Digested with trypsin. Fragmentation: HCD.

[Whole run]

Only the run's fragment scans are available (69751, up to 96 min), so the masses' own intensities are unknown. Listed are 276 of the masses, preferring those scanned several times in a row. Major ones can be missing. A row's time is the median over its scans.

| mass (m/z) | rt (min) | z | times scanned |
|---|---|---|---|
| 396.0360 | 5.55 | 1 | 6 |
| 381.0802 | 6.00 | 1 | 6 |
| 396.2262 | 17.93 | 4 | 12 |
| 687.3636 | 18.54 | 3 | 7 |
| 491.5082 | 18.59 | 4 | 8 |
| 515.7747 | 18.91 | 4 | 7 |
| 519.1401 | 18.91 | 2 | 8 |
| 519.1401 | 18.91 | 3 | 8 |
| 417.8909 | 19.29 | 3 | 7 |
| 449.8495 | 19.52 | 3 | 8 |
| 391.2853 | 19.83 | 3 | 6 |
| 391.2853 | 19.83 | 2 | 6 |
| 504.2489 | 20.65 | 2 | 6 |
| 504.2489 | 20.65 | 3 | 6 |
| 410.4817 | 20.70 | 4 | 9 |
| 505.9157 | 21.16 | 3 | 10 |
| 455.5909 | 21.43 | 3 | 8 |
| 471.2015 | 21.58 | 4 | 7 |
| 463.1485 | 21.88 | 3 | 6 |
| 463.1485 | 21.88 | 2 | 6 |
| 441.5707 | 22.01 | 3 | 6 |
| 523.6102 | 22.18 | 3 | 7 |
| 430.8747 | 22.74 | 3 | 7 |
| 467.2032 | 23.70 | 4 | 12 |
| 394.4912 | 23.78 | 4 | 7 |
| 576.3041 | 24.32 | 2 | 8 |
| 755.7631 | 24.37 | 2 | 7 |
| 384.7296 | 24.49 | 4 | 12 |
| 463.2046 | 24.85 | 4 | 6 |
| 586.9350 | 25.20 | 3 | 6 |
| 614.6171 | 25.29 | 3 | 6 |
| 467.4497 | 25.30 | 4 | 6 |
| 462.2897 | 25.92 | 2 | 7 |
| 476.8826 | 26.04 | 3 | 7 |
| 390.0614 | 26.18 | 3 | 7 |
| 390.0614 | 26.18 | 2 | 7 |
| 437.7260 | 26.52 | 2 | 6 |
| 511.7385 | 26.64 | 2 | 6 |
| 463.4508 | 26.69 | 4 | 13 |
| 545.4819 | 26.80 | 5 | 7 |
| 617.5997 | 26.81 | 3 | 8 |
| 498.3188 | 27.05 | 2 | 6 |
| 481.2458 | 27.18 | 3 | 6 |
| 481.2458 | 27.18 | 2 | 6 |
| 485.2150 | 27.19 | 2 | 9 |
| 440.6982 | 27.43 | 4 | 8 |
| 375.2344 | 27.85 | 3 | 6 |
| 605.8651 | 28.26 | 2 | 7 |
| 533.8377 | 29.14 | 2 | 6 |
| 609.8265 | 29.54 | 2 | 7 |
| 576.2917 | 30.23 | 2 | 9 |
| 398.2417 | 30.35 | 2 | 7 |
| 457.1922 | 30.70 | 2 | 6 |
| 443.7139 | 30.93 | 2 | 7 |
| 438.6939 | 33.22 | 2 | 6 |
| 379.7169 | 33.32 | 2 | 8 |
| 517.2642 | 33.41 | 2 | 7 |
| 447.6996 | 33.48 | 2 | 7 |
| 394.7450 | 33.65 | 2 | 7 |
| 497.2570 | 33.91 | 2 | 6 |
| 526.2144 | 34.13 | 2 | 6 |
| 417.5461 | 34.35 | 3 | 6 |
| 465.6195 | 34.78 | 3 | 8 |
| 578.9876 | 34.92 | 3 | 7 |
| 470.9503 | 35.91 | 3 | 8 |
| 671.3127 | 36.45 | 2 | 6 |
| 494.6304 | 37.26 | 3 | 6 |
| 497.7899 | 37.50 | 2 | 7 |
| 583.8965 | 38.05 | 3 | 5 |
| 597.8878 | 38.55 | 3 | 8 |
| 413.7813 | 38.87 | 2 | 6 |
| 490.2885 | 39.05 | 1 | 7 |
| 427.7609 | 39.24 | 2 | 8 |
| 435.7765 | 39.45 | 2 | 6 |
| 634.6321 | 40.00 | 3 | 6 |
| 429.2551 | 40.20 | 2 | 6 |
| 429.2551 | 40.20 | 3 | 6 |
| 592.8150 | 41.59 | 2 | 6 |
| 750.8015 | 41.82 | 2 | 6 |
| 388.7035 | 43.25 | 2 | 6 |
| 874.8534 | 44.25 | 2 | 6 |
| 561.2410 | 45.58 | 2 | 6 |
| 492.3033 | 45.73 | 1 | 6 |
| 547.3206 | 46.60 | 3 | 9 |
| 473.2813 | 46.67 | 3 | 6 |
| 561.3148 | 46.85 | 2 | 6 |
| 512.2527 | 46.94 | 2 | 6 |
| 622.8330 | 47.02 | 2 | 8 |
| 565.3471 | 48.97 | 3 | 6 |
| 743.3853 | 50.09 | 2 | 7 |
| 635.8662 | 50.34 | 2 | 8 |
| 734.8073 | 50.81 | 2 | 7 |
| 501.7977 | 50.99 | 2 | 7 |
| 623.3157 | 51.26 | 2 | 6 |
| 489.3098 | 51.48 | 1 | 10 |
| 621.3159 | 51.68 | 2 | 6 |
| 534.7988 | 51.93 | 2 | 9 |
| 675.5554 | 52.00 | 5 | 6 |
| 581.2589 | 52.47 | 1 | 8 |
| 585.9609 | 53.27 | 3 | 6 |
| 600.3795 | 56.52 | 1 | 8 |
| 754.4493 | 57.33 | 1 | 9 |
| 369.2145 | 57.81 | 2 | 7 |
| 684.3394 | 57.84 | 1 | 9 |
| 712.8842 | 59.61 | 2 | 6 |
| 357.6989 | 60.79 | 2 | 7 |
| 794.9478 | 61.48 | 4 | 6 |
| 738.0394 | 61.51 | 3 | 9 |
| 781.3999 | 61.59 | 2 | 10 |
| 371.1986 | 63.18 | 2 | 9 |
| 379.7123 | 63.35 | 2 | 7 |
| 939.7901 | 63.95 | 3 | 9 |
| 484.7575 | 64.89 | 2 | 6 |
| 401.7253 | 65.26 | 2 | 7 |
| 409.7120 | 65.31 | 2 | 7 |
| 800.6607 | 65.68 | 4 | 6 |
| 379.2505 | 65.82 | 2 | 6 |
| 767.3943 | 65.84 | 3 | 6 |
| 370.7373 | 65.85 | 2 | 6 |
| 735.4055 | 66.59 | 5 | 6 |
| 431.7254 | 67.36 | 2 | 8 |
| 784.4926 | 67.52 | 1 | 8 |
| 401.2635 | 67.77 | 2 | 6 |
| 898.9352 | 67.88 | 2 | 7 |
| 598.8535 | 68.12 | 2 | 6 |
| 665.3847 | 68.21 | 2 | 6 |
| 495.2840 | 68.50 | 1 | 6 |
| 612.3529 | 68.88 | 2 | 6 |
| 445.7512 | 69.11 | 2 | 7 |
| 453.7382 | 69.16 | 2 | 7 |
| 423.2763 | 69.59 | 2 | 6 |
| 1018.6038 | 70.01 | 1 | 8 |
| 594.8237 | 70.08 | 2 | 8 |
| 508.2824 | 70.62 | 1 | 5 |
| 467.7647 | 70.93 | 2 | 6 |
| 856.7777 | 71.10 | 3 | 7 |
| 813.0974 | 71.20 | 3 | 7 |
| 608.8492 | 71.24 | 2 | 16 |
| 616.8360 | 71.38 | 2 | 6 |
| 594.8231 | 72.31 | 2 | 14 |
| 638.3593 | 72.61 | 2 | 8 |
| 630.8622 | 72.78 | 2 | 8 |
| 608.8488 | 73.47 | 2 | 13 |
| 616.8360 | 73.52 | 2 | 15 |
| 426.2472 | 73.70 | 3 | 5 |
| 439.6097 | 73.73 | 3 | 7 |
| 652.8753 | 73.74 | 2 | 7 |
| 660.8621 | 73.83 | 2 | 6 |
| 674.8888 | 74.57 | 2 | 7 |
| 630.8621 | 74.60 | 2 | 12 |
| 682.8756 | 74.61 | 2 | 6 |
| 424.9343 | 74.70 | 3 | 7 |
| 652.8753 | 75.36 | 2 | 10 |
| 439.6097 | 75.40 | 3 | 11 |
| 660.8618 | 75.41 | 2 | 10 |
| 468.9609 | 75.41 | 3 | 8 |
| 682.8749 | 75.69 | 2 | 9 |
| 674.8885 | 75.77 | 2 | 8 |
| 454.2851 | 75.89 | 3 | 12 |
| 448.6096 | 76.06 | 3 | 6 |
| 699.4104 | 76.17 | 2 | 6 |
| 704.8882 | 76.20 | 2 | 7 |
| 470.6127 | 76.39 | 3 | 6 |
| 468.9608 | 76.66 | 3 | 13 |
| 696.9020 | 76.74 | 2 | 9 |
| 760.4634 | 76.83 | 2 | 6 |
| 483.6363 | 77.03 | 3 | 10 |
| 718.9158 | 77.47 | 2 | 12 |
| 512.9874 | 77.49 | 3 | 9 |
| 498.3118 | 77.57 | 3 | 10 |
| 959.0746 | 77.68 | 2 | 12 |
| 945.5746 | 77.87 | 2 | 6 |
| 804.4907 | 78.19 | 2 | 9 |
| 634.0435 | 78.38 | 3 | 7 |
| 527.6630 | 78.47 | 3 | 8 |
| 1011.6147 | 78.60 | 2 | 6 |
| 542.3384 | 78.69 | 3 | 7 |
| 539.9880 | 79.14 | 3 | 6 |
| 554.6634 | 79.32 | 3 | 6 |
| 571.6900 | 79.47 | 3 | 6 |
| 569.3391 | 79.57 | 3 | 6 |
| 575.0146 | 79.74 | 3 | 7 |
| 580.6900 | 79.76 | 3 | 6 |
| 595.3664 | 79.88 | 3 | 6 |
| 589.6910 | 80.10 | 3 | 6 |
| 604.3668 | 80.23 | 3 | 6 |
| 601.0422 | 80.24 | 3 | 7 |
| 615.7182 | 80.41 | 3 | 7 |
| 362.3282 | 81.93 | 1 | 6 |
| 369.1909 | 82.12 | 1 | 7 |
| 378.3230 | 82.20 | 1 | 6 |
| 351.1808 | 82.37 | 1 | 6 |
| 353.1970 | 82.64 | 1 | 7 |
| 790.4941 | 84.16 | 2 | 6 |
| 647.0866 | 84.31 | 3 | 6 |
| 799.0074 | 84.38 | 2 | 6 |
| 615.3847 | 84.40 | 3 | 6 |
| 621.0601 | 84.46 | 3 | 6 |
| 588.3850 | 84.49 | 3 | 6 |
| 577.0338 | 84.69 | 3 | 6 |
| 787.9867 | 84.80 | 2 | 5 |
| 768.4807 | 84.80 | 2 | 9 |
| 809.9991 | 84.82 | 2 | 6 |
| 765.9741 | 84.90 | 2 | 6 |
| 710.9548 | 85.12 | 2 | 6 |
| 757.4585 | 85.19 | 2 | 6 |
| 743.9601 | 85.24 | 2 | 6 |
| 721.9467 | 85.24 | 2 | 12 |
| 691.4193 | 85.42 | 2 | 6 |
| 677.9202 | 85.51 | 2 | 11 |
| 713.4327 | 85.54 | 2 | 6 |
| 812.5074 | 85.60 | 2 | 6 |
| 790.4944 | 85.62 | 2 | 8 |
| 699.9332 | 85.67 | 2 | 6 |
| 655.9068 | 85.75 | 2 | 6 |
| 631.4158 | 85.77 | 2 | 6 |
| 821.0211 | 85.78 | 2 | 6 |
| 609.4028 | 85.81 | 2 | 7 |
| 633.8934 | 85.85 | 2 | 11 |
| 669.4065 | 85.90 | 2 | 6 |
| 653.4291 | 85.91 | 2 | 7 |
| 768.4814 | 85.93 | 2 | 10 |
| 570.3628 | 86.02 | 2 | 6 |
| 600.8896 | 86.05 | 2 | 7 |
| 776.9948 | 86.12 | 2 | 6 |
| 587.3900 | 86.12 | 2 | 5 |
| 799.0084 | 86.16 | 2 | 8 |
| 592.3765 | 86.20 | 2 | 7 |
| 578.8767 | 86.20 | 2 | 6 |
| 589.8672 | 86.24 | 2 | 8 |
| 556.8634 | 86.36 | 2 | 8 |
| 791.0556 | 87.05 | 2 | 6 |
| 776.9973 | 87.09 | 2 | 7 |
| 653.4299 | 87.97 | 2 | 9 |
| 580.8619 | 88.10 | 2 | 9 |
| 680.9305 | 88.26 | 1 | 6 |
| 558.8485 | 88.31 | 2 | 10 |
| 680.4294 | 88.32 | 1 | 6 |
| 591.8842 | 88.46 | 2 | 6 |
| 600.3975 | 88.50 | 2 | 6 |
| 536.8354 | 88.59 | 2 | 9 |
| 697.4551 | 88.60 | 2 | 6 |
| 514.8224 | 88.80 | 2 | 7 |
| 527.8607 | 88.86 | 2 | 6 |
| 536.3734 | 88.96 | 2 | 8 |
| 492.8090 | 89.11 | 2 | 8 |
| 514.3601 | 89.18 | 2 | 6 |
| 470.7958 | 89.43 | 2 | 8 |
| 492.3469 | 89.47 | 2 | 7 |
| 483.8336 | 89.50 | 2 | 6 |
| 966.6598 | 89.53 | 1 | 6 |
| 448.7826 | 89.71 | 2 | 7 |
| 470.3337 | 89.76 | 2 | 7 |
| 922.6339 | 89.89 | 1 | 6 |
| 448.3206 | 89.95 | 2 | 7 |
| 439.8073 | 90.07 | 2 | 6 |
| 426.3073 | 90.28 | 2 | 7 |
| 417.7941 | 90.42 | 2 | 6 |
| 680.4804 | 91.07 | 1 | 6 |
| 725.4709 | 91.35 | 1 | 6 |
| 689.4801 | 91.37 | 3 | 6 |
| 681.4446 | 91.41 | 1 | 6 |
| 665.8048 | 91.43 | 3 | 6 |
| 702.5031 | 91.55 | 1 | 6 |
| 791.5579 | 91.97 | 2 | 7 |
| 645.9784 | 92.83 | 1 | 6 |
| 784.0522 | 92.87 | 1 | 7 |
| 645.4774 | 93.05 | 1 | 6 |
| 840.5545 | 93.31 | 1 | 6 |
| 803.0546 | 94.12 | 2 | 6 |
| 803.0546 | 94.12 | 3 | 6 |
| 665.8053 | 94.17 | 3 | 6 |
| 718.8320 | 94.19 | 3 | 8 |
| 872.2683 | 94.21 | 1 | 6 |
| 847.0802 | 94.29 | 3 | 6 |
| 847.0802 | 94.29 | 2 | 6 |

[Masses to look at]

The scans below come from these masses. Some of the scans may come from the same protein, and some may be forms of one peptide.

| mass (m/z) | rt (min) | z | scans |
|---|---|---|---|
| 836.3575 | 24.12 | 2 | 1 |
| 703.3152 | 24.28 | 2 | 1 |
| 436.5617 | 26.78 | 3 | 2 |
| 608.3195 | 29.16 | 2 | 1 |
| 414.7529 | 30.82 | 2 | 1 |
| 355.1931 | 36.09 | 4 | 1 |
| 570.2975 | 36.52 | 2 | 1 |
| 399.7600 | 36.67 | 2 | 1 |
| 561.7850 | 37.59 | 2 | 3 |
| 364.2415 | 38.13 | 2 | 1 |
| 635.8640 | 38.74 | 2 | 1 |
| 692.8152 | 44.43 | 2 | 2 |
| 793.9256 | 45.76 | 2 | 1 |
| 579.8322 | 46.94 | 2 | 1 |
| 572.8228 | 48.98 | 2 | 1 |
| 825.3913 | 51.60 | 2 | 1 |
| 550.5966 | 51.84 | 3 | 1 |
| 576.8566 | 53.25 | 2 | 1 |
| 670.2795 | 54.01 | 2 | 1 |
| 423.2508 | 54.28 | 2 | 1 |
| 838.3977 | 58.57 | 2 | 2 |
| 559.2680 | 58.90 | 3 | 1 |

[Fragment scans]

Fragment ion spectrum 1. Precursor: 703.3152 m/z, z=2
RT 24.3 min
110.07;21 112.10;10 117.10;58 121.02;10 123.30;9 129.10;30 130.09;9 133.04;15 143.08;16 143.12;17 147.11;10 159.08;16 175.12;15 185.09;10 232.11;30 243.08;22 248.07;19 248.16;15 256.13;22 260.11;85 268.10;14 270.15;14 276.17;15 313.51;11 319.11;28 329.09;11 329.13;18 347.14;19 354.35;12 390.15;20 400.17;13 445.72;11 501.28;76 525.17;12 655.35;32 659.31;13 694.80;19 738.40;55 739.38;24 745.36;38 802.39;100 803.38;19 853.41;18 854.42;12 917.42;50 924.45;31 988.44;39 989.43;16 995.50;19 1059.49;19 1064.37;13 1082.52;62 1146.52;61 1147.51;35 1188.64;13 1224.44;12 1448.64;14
Peak identities:
175.12: y1 +R
276.17: y2 +T
501.28: y4 +PQ
745.36: y6 +PM(ox)
802.39: y7 +G
917.42: y8 +D
1059.49: y10 +AA
1146.52: y11 +S
260.11: b2 +VC(cam)
347.14: b3 +S
738.40: y7-CH4SO
995.50: y10-CH4SO
1082.52: y11-CH4SO
329.13: b3-H2O
400.17: b4-H2O
232.11: a2
694.80: prec-NH3++
143.08: int AA
159.08: int SA
248.07: int C(cam)S
319.11: int C(cam)SA
390.15: int C(cam)SAA
133.04: Imm-C(cam)
Hits:
1) VC(cam)SAADGPM(ox)PQTR - 99%

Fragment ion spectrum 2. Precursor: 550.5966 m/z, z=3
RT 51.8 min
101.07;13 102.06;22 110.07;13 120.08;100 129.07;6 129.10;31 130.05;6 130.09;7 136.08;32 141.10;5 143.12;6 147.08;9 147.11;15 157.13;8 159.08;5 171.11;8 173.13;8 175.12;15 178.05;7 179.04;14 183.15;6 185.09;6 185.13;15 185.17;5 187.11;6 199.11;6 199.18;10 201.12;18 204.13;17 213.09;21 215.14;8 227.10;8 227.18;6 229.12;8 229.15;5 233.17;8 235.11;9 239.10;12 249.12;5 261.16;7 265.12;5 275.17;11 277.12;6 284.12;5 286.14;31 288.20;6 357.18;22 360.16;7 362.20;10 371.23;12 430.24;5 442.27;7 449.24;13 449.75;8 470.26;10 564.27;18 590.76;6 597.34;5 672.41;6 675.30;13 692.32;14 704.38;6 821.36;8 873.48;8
Peak identities:
147.11: y1 +K
204.13: y2 +G
275.17: y3 +A
362.20: y4 +S
449.24: y5 +S
564.27: y6 +D
692.32: y7 +Q
821.36: y8 +E
590.76: y11++ +PDF
171.11: b2 +LG
286.14: b3 +D
470.26: b5 +IA
129.10: y1-H2O
130.09: y1-NH3
187.11: y2-NH3
675.30: y7-NH3
143.12: a2
442.27: a5
284.12: int APD
357.18: int GDIA
360.16: int PDF
101.07: Imm-Q
102.06: Imm-E
120.08: Imm-F
Hits:
1) LGDIAPDFEQDSSAGK - 99%

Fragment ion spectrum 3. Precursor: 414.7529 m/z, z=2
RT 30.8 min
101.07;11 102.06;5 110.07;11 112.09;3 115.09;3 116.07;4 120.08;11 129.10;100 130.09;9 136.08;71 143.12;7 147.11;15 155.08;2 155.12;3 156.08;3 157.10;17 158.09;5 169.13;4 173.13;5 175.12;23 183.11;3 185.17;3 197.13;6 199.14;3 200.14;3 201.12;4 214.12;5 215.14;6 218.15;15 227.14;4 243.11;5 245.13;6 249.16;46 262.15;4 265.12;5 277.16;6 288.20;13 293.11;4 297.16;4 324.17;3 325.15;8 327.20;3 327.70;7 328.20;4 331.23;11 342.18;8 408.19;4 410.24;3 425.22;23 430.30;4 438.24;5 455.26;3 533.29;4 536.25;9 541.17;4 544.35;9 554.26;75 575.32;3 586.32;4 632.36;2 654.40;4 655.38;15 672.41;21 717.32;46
Peak identities:
147.11: y1 +K
218.15: y2 +A
331.23: y3 +L
430.30: y4 +V
544.35: y5 +N
672.41: y6 +Q
157.10: b2 +GV
130.09: y1-NH3
200.14: y2-H2O
201.12: y2-NH3
655.38: y6-NH3
129.10: a2
327.20: int NVL
342.18: int VQN
455.26: int QNVL
101.07: Imm-Q
Hits:
1) GVQNVLAK - 99%

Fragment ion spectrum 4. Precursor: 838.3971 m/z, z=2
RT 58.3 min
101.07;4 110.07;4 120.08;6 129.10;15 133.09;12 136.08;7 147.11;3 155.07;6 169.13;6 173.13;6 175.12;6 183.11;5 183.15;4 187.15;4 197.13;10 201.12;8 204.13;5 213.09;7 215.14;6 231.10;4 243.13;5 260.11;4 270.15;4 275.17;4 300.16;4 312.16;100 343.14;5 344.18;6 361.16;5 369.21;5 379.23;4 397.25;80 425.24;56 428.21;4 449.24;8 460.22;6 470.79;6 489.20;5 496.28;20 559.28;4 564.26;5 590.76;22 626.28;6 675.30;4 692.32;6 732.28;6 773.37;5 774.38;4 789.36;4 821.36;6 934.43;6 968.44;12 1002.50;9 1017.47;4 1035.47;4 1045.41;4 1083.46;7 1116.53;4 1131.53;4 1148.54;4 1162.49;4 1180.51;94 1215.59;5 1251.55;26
Compared with scan 2, the neutral mass is about 26.01 Da heavier. The peaks in common include scan 2's y1, y2, y3, y5, y6, y7, y8 and y11++. Moved by the same mass: that scan's b2 to 197.13, b3 to 312.16, b5 to 496.28.
Peak identities:
147.11: y1 +K
204.13: y2 +G
275.17: y3 +A
449.24: y5 +SS
564.26: y6 +D
692.32: y7 +Q
821.36: y8 +E
968.44: y9 +F
1083.46: y10 +D
1180.51: y11 +P
590.76: y11++
1251.55: y12 +A
626.28: y12++
197.13: b2 +(+26)-LG
312.16: b3 +D
425.24: b4 +I
496.28: b5 +A
129.10: y1-H2O
675.30: y7-NH3
1162.49: y11-H2O
169.13: a2
397.25: a4
213.09: int PD
300.16: int DIA
489.20: int PDFE
101.07: Imm-Q
120.08: Imm-F
Hits:
1) (+26)-LGDIAPDFEQDSSAGK - 90%

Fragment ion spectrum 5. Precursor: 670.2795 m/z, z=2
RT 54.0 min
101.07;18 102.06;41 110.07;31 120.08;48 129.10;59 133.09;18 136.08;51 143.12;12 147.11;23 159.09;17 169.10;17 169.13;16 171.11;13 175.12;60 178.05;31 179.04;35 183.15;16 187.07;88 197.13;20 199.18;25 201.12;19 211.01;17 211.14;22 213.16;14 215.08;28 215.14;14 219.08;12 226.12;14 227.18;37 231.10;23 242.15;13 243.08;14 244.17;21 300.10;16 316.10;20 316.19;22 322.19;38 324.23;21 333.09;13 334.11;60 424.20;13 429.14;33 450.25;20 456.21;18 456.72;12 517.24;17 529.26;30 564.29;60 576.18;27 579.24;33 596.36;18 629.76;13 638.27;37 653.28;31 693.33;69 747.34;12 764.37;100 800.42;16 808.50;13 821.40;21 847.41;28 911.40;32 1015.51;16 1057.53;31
Peak identities:
175.12: y1 +R
322.19: y2 +F
450.25: y3 +Q
564.29: y4 +N
693.33: y5 +E
764.37: y6 +A
911.40: y7 +M(ox)
456.21: y7++
243.08: b2 +C(pyrocam)V
300.10: b3 +G
429.14: b4 +E
576.18: b5 +M(ox)
747.34: y6-NH3
847.41: y7-CH4SO
424.20: y7-CH4SO++
215.08: a2
638.27: prec-CH4SO++
316.10: int GEM(ox)-H2O
334.11: int GEM(ox)
101.07: Imm-Q
102.06: Imm-E
120.08: Imm-F
Hits:
1) C(pyrocam)VGEM(ox)AENQFR - 75%

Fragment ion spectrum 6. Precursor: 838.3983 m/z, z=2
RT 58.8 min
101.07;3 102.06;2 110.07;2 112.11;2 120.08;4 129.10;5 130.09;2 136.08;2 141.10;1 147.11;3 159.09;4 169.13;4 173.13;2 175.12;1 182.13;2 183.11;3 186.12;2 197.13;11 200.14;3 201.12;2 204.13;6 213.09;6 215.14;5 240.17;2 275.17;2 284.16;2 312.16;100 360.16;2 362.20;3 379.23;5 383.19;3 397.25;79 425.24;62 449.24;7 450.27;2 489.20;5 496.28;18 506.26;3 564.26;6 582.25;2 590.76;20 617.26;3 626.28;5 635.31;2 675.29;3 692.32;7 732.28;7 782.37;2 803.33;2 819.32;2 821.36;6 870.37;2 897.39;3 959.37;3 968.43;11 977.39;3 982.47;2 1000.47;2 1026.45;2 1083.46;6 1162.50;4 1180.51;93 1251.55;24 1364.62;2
Same precursor as scan 4. Shared peaks include that scan's y7, y8, y9, y10, y11, y11++, y12 and y12++.
Peak identities:
147.11: y1 +K
204.13: y2 +G
275.17: y3 +A
362.20: y4 +S
449.24: y5 +S
564.26: y6 +D
692.32: y7 +Q
821.36: y8 +E
968.43: y9 +F
1083.46: y10 +D
1180.51: y11 +P
590.76: y11++
1251.55: y12 +A
626.28: y12++
197.13: b2 +(+26)-LG
312.16: b3 +D
425.24: b4 +I
496.28: b5 +A
129.10: y1-H2O
130.09: y1-NH3
186.12: y2-H2O
675.29: y7-NH3
1162.50: y11-H2O
582.25: y11-NH3++
112.11: a1
169.13: a2
284.16: a3
397.25: a4
213.09: int PD
360.16: int PDF
489.20: int PDFE
617.26: int PDFEQ
732.28: int PDFEQD
101.07: Imm-Q
102.06: Imm-E
120.08: Imm-F
Hits:
1) (+26)-LGDIAPDFEQDSSAGK - 90%

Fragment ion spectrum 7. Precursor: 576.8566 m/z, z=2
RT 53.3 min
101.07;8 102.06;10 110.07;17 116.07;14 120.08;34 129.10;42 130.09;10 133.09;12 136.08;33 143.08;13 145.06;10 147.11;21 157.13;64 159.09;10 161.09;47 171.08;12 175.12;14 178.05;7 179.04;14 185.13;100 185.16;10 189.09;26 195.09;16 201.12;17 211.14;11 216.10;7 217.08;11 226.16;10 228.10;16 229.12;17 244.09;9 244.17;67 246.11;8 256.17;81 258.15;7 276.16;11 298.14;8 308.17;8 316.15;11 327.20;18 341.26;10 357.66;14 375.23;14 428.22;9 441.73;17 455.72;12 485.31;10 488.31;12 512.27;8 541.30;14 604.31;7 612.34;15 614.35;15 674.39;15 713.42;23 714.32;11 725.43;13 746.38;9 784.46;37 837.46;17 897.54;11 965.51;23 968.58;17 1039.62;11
Peak identities:
147.11: y1 +K
244.17: y2 +P
485.31: y5 +AGI
614.35: y6 +E
713.42: y7 +V
784.46: y8 +A
897.54: y9 +L
968.58: y10 +A
1039.62: y11 +A
185.13: b2 +IA
256.17: b3 +A
129.10: y1-H2O
130.09: y1-NH3
226.16: y2-H2O
157.13: a2
327.20: int AALA
102.06: Imm-E
Hits:
1) IAALAVEAGIPK - 99%

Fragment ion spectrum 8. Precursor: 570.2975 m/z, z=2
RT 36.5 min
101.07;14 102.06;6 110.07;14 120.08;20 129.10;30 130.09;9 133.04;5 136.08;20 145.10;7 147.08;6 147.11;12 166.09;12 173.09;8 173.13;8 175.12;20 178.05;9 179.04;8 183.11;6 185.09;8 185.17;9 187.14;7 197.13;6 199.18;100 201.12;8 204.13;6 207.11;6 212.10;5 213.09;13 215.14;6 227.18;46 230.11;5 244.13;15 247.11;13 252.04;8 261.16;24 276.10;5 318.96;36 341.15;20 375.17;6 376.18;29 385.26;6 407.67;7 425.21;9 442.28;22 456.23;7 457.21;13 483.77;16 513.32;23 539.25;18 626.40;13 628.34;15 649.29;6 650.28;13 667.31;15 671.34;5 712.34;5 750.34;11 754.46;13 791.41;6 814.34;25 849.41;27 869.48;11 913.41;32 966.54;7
Peak identities:
147.11: y1 +K
204.13: y2 +G
261.16: y3 +G
376.18: y4 +N(deam)
539.25: y5 +Y
667.31: y6 +Q
814.34: y7 +M(ox)
407.67: y7++
913.41: y8 +V
457.21: y8++
227.18: b2 +LI
129.10: y1-H2O
130.09: y1-NH3
244.13: y3-NH3
650.28: y6-NH3
849.41: y8-CH4SO
425.21: y8-CH4SO++
199.18: a2
247.11: int VM(ox)
276.10: int M(ox)Q
375.17: int VM(ox)Q
101.07: Imm-Q
136.08: Imm-Y
Hits:
1) LIVM(ox)QYN(deam)GGK - 99%

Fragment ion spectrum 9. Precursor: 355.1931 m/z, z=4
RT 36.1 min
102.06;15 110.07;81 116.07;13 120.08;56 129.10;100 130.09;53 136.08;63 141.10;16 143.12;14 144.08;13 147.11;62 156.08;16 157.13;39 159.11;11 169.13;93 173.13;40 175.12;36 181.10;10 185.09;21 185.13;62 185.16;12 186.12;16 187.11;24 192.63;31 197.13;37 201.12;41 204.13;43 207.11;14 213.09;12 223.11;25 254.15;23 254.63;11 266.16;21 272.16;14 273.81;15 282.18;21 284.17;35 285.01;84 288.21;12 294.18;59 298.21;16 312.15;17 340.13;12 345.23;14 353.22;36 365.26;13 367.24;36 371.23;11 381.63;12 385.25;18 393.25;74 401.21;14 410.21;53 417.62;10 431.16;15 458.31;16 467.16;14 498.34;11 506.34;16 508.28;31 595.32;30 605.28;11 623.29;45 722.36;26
Peak identities:
147.11: y1 +K
284.17: y2 +H
254.63: y4++ +SH
623.29: y5 +D
722.36: y6 +V
410.21: y7++ +P
273.81: y7+++
185.13: b2 +IA
298.21: b3 +L
385.25: b4 +S
129.10: y1-H2O
130.09: y1-NH3
266.16: y2-H2O
605.28: y5-H2O
401.21: y7-H2O++
367.24: b4-H2O
157.13: a2
254.15: int ALS-H2O
272.16: int ALS
312.15: int VDP
340.13: int DSH
371.23: int ALSV
110.07: Imm-H
Hits:
1) IALSVDPVDSHHK - 99%

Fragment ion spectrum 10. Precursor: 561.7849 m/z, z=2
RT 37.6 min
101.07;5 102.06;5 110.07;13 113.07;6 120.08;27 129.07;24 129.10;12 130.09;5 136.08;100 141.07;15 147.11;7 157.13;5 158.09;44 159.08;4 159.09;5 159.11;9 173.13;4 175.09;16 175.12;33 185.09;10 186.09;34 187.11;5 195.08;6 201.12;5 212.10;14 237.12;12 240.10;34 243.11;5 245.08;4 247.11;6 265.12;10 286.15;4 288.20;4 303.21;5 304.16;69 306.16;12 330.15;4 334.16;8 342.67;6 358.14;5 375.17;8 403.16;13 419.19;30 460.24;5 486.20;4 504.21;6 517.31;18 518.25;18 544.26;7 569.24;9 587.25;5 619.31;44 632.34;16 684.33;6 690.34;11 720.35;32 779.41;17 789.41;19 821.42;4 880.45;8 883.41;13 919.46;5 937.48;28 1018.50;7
Peak identities:
175.12: y1 +R
288.20: y2 +I
517.31: y4 +TQ
632.34: y5 +D
779.41: y6 +F
880.45: y7 +T
937.48: y8 +G
186.09: b2 +NA
243.11: b3 +G
919.46: y8-H2O
460.24: y8-H2O++
158.09: a2
101.07: Imm-Q
120.08: Imm-F
Hits:
1) NAGTFDTQIR - 99%

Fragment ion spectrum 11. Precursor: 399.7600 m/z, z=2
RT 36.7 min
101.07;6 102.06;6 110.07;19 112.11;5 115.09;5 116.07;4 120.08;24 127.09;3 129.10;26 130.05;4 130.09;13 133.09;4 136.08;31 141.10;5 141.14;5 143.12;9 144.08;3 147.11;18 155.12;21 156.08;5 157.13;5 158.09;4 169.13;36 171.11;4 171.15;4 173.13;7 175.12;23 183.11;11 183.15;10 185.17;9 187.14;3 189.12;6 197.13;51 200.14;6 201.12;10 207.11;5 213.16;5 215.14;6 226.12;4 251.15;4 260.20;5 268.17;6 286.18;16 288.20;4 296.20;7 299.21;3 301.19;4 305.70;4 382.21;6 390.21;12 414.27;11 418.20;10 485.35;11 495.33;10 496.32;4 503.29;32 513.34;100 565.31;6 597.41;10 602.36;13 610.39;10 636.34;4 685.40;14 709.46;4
Peak identities:
189.12: y2 +AV
513.34: y5 +KPV
215.14: b2 +TI
286.18: b3 +A
414.27: b4 +K
610.39: b6 +PV
305.70: b6++
171.11: y2-H2O
197.13: b2-H2O
268.17: b3-H2O
187.14: a2
Hits:
1) TIAKPVAV - 70%

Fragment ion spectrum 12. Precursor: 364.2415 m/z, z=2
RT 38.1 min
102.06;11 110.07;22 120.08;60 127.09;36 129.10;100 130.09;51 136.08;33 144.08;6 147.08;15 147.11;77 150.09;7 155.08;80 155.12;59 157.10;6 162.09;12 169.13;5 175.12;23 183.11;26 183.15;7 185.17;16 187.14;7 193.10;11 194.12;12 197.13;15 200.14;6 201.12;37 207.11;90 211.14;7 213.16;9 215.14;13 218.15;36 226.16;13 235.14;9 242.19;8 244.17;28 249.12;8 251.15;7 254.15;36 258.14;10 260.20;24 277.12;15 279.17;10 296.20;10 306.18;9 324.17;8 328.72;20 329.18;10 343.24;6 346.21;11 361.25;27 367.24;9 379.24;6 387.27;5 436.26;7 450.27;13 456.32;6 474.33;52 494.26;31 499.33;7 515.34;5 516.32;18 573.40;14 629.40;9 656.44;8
Peak identities: -
Hits: unidentified

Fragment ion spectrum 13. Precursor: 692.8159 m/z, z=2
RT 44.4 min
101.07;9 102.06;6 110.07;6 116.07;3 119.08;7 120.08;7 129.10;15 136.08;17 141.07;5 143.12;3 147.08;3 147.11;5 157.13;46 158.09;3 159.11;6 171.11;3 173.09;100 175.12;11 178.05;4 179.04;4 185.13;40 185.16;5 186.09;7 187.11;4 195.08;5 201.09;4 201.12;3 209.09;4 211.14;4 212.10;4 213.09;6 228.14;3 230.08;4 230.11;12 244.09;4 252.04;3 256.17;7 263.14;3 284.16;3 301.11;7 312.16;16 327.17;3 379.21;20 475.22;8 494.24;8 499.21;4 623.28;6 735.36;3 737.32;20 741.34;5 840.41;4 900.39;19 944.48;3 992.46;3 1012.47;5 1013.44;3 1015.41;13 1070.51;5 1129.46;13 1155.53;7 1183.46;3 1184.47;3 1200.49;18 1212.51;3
Peak identities:
175.12: y1 +R
379.21: y3 +GF
494.24: y4 +D
623.28: y5 +E
737.32: y6 +N
900.39: y7 +Y
1015.41: y8 +D
1129.46: y9 +N
1200.49: y10 +A
185.13: b2 +AL
256.17: b3 +A
158.09: y1-NH3
1183.46: y10-NH3
157.13: a2
186.09: int AN
230.08: int ND
244.09: int NE
301.11: int AND
102.06: Imm-E
120.08: Imm-F
136.08: Imm-Y
1184.47: y10-NH3 M+1
Hits:
1) ALANDYNEDGFR - 99%

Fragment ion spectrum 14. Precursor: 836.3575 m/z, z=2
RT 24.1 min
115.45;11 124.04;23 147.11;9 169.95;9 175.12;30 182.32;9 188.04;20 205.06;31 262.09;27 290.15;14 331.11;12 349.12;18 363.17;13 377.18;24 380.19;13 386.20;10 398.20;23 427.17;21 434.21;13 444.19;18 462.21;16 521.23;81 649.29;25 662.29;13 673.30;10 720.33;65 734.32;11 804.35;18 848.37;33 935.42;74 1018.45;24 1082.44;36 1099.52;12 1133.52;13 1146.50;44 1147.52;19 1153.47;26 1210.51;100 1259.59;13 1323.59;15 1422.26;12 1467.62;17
Peak identities:
175.12: y1 +R
290.15: y2 +D
377.18: y3 +S
521.23: y5 +GS
649.29: y6 +Q
720.33: y7 +A
848.37: y8 +Q
935.42: y9 +S
1082.44: y10 +M(ox)
1153.47: y11 +A
1210.51: y12 +G
1323.59: y13 +L
1467.62: y15 +GS
734.32: y15++
205.06: b2 +GM(ox)
262.09: b3 +G
349.12: b4 +S
462.21: b5 +L
331.11: b4-H2O
398.20: b5-CH4SO
444.19: b5-H2O
Hits:
1) GM(ox)GSLGAM(ox)SQAQGSSDR - 99%

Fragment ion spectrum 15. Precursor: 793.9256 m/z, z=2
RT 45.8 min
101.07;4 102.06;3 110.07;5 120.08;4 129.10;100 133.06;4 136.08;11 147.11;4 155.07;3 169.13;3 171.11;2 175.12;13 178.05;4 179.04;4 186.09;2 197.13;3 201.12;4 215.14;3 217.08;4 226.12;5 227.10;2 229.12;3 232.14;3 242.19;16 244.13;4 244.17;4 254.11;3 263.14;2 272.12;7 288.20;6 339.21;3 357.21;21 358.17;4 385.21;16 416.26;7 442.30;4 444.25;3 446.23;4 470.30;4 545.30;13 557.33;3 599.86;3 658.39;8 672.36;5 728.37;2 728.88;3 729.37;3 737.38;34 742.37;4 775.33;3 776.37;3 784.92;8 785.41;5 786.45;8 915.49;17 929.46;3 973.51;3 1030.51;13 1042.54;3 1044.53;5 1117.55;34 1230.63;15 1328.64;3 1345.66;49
Peak identities:
175.12: y1 +R
288.20: y2 +L
416.26: y3 +Q
545.30: y4 +E
658.39: y5 +I
786.45: y6 +Q
915.49: y7 +E
1030.51: y8 +D
1117.55: y9 +S
1230.63: y10 +L
1345.66: y11 +D
737.38: y12++ +K
242.19: b2 +IK
357.21: b3 +D
470.30: b4 +L
557.33: b5 +S
672.36: b6 +D
929.46: b8 +EQ
1042.54: b9 +I
1328.64: y11-NH3
728.37: y12-H2O++
339.21: b3-H2O
442.30: a4
784.92: prec-H2O++
785.41: prec-NH3++
201.12: int LS
229.12: int DL
244.13: int KD
444.25: int KDLS
101.07: Imm-Q
102.06: Imm-E
728.88: y12-H2O++ M+1
Hits:
1) IKDLSDEQIEQLR - 99%

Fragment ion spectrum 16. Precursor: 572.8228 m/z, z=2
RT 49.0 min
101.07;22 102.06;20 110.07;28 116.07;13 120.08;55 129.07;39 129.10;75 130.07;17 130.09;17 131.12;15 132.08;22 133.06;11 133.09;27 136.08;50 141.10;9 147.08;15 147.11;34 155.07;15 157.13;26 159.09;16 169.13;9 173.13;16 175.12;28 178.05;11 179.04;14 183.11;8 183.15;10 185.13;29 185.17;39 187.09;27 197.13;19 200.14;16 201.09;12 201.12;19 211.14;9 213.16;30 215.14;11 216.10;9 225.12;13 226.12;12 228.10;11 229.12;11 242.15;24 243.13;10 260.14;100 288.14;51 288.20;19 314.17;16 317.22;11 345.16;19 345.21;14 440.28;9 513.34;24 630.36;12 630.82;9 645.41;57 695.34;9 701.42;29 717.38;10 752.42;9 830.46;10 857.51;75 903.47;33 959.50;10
Peak identities:
147.11: y1 +K
317.22: y3 +AV
513.34: y5 +PV
701.42: y7 +ST
857.51: y9 +GV
288.14: b2 +TW
345.16: b3 +G
129.10: y1-H2O
130.09: y1-NH3
260.14: a2
159.09: Imm-W
Hits:
1) TWGVSTPVAVK - 99%

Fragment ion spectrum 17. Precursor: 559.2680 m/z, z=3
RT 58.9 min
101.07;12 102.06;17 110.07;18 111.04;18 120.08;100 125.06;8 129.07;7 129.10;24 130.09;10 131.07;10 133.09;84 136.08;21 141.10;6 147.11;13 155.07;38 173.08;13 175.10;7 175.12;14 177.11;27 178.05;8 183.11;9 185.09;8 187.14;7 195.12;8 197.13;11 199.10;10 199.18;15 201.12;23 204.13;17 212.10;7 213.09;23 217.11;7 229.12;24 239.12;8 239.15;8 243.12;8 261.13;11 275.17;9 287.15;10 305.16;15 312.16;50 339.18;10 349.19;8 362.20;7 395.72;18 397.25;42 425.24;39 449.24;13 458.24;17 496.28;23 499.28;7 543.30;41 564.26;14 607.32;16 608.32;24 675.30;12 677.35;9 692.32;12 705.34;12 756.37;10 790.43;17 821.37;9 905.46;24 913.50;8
The same neutral mass as scan 6, at another charge and at about the same time. Recurring here: that scan's y1, y2, y3, y4, y5, y6, y7 and y8.
Peak identities:
147.11: y1 +K
204.13: y2 +G
275.17: y3 +A
362.20: y4 +S
449.24: y5 +S
564.26: y6 +D
692.32: y7 +Q
821.37: y8 +E
197.13: b2 +(+26)-LG
312.16: b3 +D
425.24: b4 +I
496.28: b5 +A
129.10: y1-H2O
130.09: y1-NH3
675.30: y7-NH3
397.25: a4
101.07: Imm-Q
102.06: Imm-E
120.08: Imm-F
Hits:
1) (+26)-LGDIAPDFEQDSSAGK - 90%

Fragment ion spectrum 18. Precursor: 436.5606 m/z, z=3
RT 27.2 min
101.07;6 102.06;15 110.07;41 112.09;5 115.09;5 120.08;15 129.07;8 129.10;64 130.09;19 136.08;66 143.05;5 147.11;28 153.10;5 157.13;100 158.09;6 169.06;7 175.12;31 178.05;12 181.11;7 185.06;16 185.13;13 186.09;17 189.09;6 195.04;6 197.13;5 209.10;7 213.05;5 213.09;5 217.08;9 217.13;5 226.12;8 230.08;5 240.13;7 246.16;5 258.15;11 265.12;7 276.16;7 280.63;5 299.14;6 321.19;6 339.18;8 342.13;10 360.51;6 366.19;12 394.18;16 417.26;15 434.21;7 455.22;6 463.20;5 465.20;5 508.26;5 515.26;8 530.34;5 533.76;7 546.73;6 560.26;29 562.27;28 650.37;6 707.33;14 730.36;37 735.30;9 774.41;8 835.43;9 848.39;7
Peak identities: -
Hits: unidentified

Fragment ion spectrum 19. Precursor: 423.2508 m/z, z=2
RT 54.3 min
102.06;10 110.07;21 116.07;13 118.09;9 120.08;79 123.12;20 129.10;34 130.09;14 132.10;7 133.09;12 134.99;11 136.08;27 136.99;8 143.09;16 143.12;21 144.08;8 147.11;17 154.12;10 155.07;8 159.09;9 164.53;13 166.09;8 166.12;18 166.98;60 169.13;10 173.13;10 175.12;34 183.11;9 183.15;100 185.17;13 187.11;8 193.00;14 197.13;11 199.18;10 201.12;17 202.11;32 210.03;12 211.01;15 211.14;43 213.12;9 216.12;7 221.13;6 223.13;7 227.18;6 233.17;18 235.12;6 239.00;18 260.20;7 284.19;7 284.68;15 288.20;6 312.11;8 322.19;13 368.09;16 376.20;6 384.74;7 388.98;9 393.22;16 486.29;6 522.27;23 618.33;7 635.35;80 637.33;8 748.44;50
Peak identities:
175.12: y1 +R
322.19: y2 +F
393.22: y3 +A
522.27: y4 +E
635.35: y5 +L
748.44: y6 +L
211.14: b2 +PL
376.20: y3-NH3
183.15: a2
102.06: Imm-E
120.08: Imm-F
Hits:
1) PLLEAFR - 99%

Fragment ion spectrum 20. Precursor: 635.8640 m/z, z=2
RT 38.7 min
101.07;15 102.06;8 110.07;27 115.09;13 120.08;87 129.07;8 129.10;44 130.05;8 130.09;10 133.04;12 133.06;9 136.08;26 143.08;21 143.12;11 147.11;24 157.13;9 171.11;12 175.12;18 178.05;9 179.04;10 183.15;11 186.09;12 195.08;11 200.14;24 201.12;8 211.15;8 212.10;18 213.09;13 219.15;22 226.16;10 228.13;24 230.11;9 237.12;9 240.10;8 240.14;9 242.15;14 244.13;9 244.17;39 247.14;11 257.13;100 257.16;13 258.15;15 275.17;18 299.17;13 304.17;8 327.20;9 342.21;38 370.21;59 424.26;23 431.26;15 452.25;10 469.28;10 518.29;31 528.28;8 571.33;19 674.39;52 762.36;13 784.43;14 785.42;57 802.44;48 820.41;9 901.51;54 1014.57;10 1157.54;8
Peak identities:
147.11: y1 +K
275.17: y2 +Q
431.26: y4 +GV
518.29: y5 +S
674.39: y7 +GV
802.44: y8 +Q
901.51: y9 +V
143.08: b2 +AA
257.13: b3 +N
370.21: b4 +L
469.28: b5 +V
129.10: y1-H2O
130.09: y1-NH3
257.16: y2-H2O
258.15: y2-NH3
784.43: y8-H2O
785.42: y8-NH3
240.10: b3-NH3
452.25: b5-NH3
115.09: a2
342.21: a4
186.09: int AN
200.14: int NL-CO
228.13: int NL
244.13: int GVS
299.17: int ANL
327.20: int NLV
101.07: Imm-Q
Hits:
1) AANLVQGVSGVQK - 99%

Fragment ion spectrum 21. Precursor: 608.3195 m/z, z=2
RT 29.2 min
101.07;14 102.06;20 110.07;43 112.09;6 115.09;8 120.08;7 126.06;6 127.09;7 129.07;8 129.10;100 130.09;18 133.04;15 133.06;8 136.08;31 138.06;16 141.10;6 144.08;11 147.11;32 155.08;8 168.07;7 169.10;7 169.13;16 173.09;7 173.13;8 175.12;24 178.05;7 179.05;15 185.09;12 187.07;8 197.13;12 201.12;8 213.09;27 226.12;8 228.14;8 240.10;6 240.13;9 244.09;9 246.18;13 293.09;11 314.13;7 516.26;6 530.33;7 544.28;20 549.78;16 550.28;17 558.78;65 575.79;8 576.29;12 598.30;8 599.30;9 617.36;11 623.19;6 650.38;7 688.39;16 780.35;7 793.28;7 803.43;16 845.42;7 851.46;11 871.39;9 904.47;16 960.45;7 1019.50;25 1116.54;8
Peak identities:
147.11: y1 +K
246.18: y2 +V
530.33: y5 +GQV
617.36: y6 +S
688.39: y7 +A
803.43: y8 +D
904.47: y9 +T
1019.50: y10 +D
558.78: y11++ +P
197.13: b2 +VP
871.39: b9
129.10: y1-H2O
130.09: y1-NH3
549.78: y11-H2O++
169.13: a2
314.13: int PDT
101.07: Imm-Q
Hits:
1) VPDTDASGQVVK - 99%

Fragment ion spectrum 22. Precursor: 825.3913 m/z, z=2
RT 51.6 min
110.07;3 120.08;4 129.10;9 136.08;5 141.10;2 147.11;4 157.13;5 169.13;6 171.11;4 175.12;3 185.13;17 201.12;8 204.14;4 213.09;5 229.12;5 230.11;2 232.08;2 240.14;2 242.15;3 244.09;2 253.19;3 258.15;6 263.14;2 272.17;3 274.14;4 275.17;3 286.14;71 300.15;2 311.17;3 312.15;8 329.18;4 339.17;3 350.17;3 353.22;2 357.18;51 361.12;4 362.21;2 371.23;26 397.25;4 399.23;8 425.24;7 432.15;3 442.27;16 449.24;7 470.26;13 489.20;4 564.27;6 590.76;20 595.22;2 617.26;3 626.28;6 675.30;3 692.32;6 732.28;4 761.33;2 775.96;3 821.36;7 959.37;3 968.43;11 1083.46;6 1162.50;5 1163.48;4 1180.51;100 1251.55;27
The same neutral mass as scan 2, in a different charge state and at about the same time. The peaks in common include that scan's y2, y3, y4, y5, y6, y7, y8 and y11++.
Peak identities:
147.11: y1 +K
204.14: y2 +G
275.17: y3 +A
362.21: y4 +S
449.24: y5 +S
564.27: y6 +D
692.32: y7 +Q
821.36: y8 +E
968.43: y9 +F
1083.46: y10 +D
1180.51: y11 +P
590.76: y11++
1251.55: y12 +A
626.28: y12++
171.11: b2 +LG
286.14: b3 +D
399.23: b4 +I
470.26: b5 +A
129.10: y1-H2O
675.30: y7-NH3
1162.50: y11-H2O
258.15: a3
371.23: a4
442.27: a5
157.13: int IA-CO
185.13: int IA
201.12: int DI-CO
213.09: int PD
229.12: int DI
244.09: int QD
300.15: int DIA
357.18: int GDIA
489.20: int PDFE
617.26: int PDFEQ
120.08: Imm-F
Hits:
1) LGDIAPDFEQDSSAGK - 99%

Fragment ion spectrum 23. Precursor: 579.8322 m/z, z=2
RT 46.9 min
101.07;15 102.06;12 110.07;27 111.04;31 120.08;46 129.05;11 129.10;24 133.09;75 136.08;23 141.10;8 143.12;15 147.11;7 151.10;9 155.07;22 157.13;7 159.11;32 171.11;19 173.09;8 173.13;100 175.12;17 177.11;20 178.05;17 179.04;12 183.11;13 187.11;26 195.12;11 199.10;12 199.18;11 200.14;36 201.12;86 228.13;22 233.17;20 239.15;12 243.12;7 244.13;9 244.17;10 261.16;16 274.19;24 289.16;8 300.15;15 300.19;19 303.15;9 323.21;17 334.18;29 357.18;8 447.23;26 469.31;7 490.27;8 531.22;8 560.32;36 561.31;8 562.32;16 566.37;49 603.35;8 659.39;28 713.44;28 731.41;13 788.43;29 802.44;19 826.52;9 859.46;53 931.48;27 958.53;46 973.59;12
Peak identities:
175.12: y1 +R
447.23: y4 +SQG
560.32: y5 +I
659.39: y6 +V
788.43: y7 +E
859.46: y8 +A
958.53: y9 +V
201.12: b2 +TV
300.19: b3 +V
183.11: b2-H2O
173.13: a2
300.15: int VAE
101.07: Imm-Q
102.06: Imm-E
Hits:
1) TVVAEVISQGR - 99%

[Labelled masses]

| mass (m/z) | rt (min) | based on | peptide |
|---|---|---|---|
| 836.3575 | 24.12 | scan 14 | GM(ox)GSLGAM(ox)SQAQGSSDR |
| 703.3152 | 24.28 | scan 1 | VC(cam)SAADGPM(ox)PQTR |
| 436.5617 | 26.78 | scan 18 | unassigned |
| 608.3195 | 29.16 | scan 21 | VPDTDASGQVVK |
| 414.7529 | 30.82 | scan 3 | GVQNVLAK |
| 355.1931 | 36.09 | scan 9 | IALSVDPVDSHHK |
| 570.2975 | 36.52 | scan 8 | LIVM(ox)QYN(deam)GGK |
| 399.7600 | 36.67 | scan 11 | TIAKPVAV (uncertain) |
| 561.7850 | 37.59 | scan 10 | NAGTFDTQIR |
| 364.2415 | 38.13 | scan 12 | unassigned |
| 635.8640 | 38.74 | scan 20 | AANLVQGVSGVQK |
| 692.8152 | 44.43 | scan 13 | ALANDYNEDGFR |
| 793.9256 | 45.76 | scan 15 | IKDLSDEQIEQLR |
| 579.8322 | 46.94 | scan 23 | TVVAEVISQGR |
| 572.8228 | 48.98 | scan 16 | TWGVSTPVAVK |
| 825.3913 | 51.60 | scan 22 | LGDIAPDFEQDSSAGK |
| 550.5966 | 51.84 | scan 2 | LGDIAPDFEQDSSAGK |
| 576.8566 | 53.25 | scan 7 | IAALAVEAGIPK |
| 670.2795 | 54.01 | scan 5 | C(pyrocam)VGEM(ox)AENQFR (uncertain) |
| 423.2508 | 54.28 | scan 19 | PLLEAFR |
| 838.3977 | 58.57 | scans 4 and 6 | (+26)-LGDIAPDFEQDSSAGK |
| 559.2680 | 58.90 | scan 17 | (+26)-LGDIAPDFEQDSSAGK |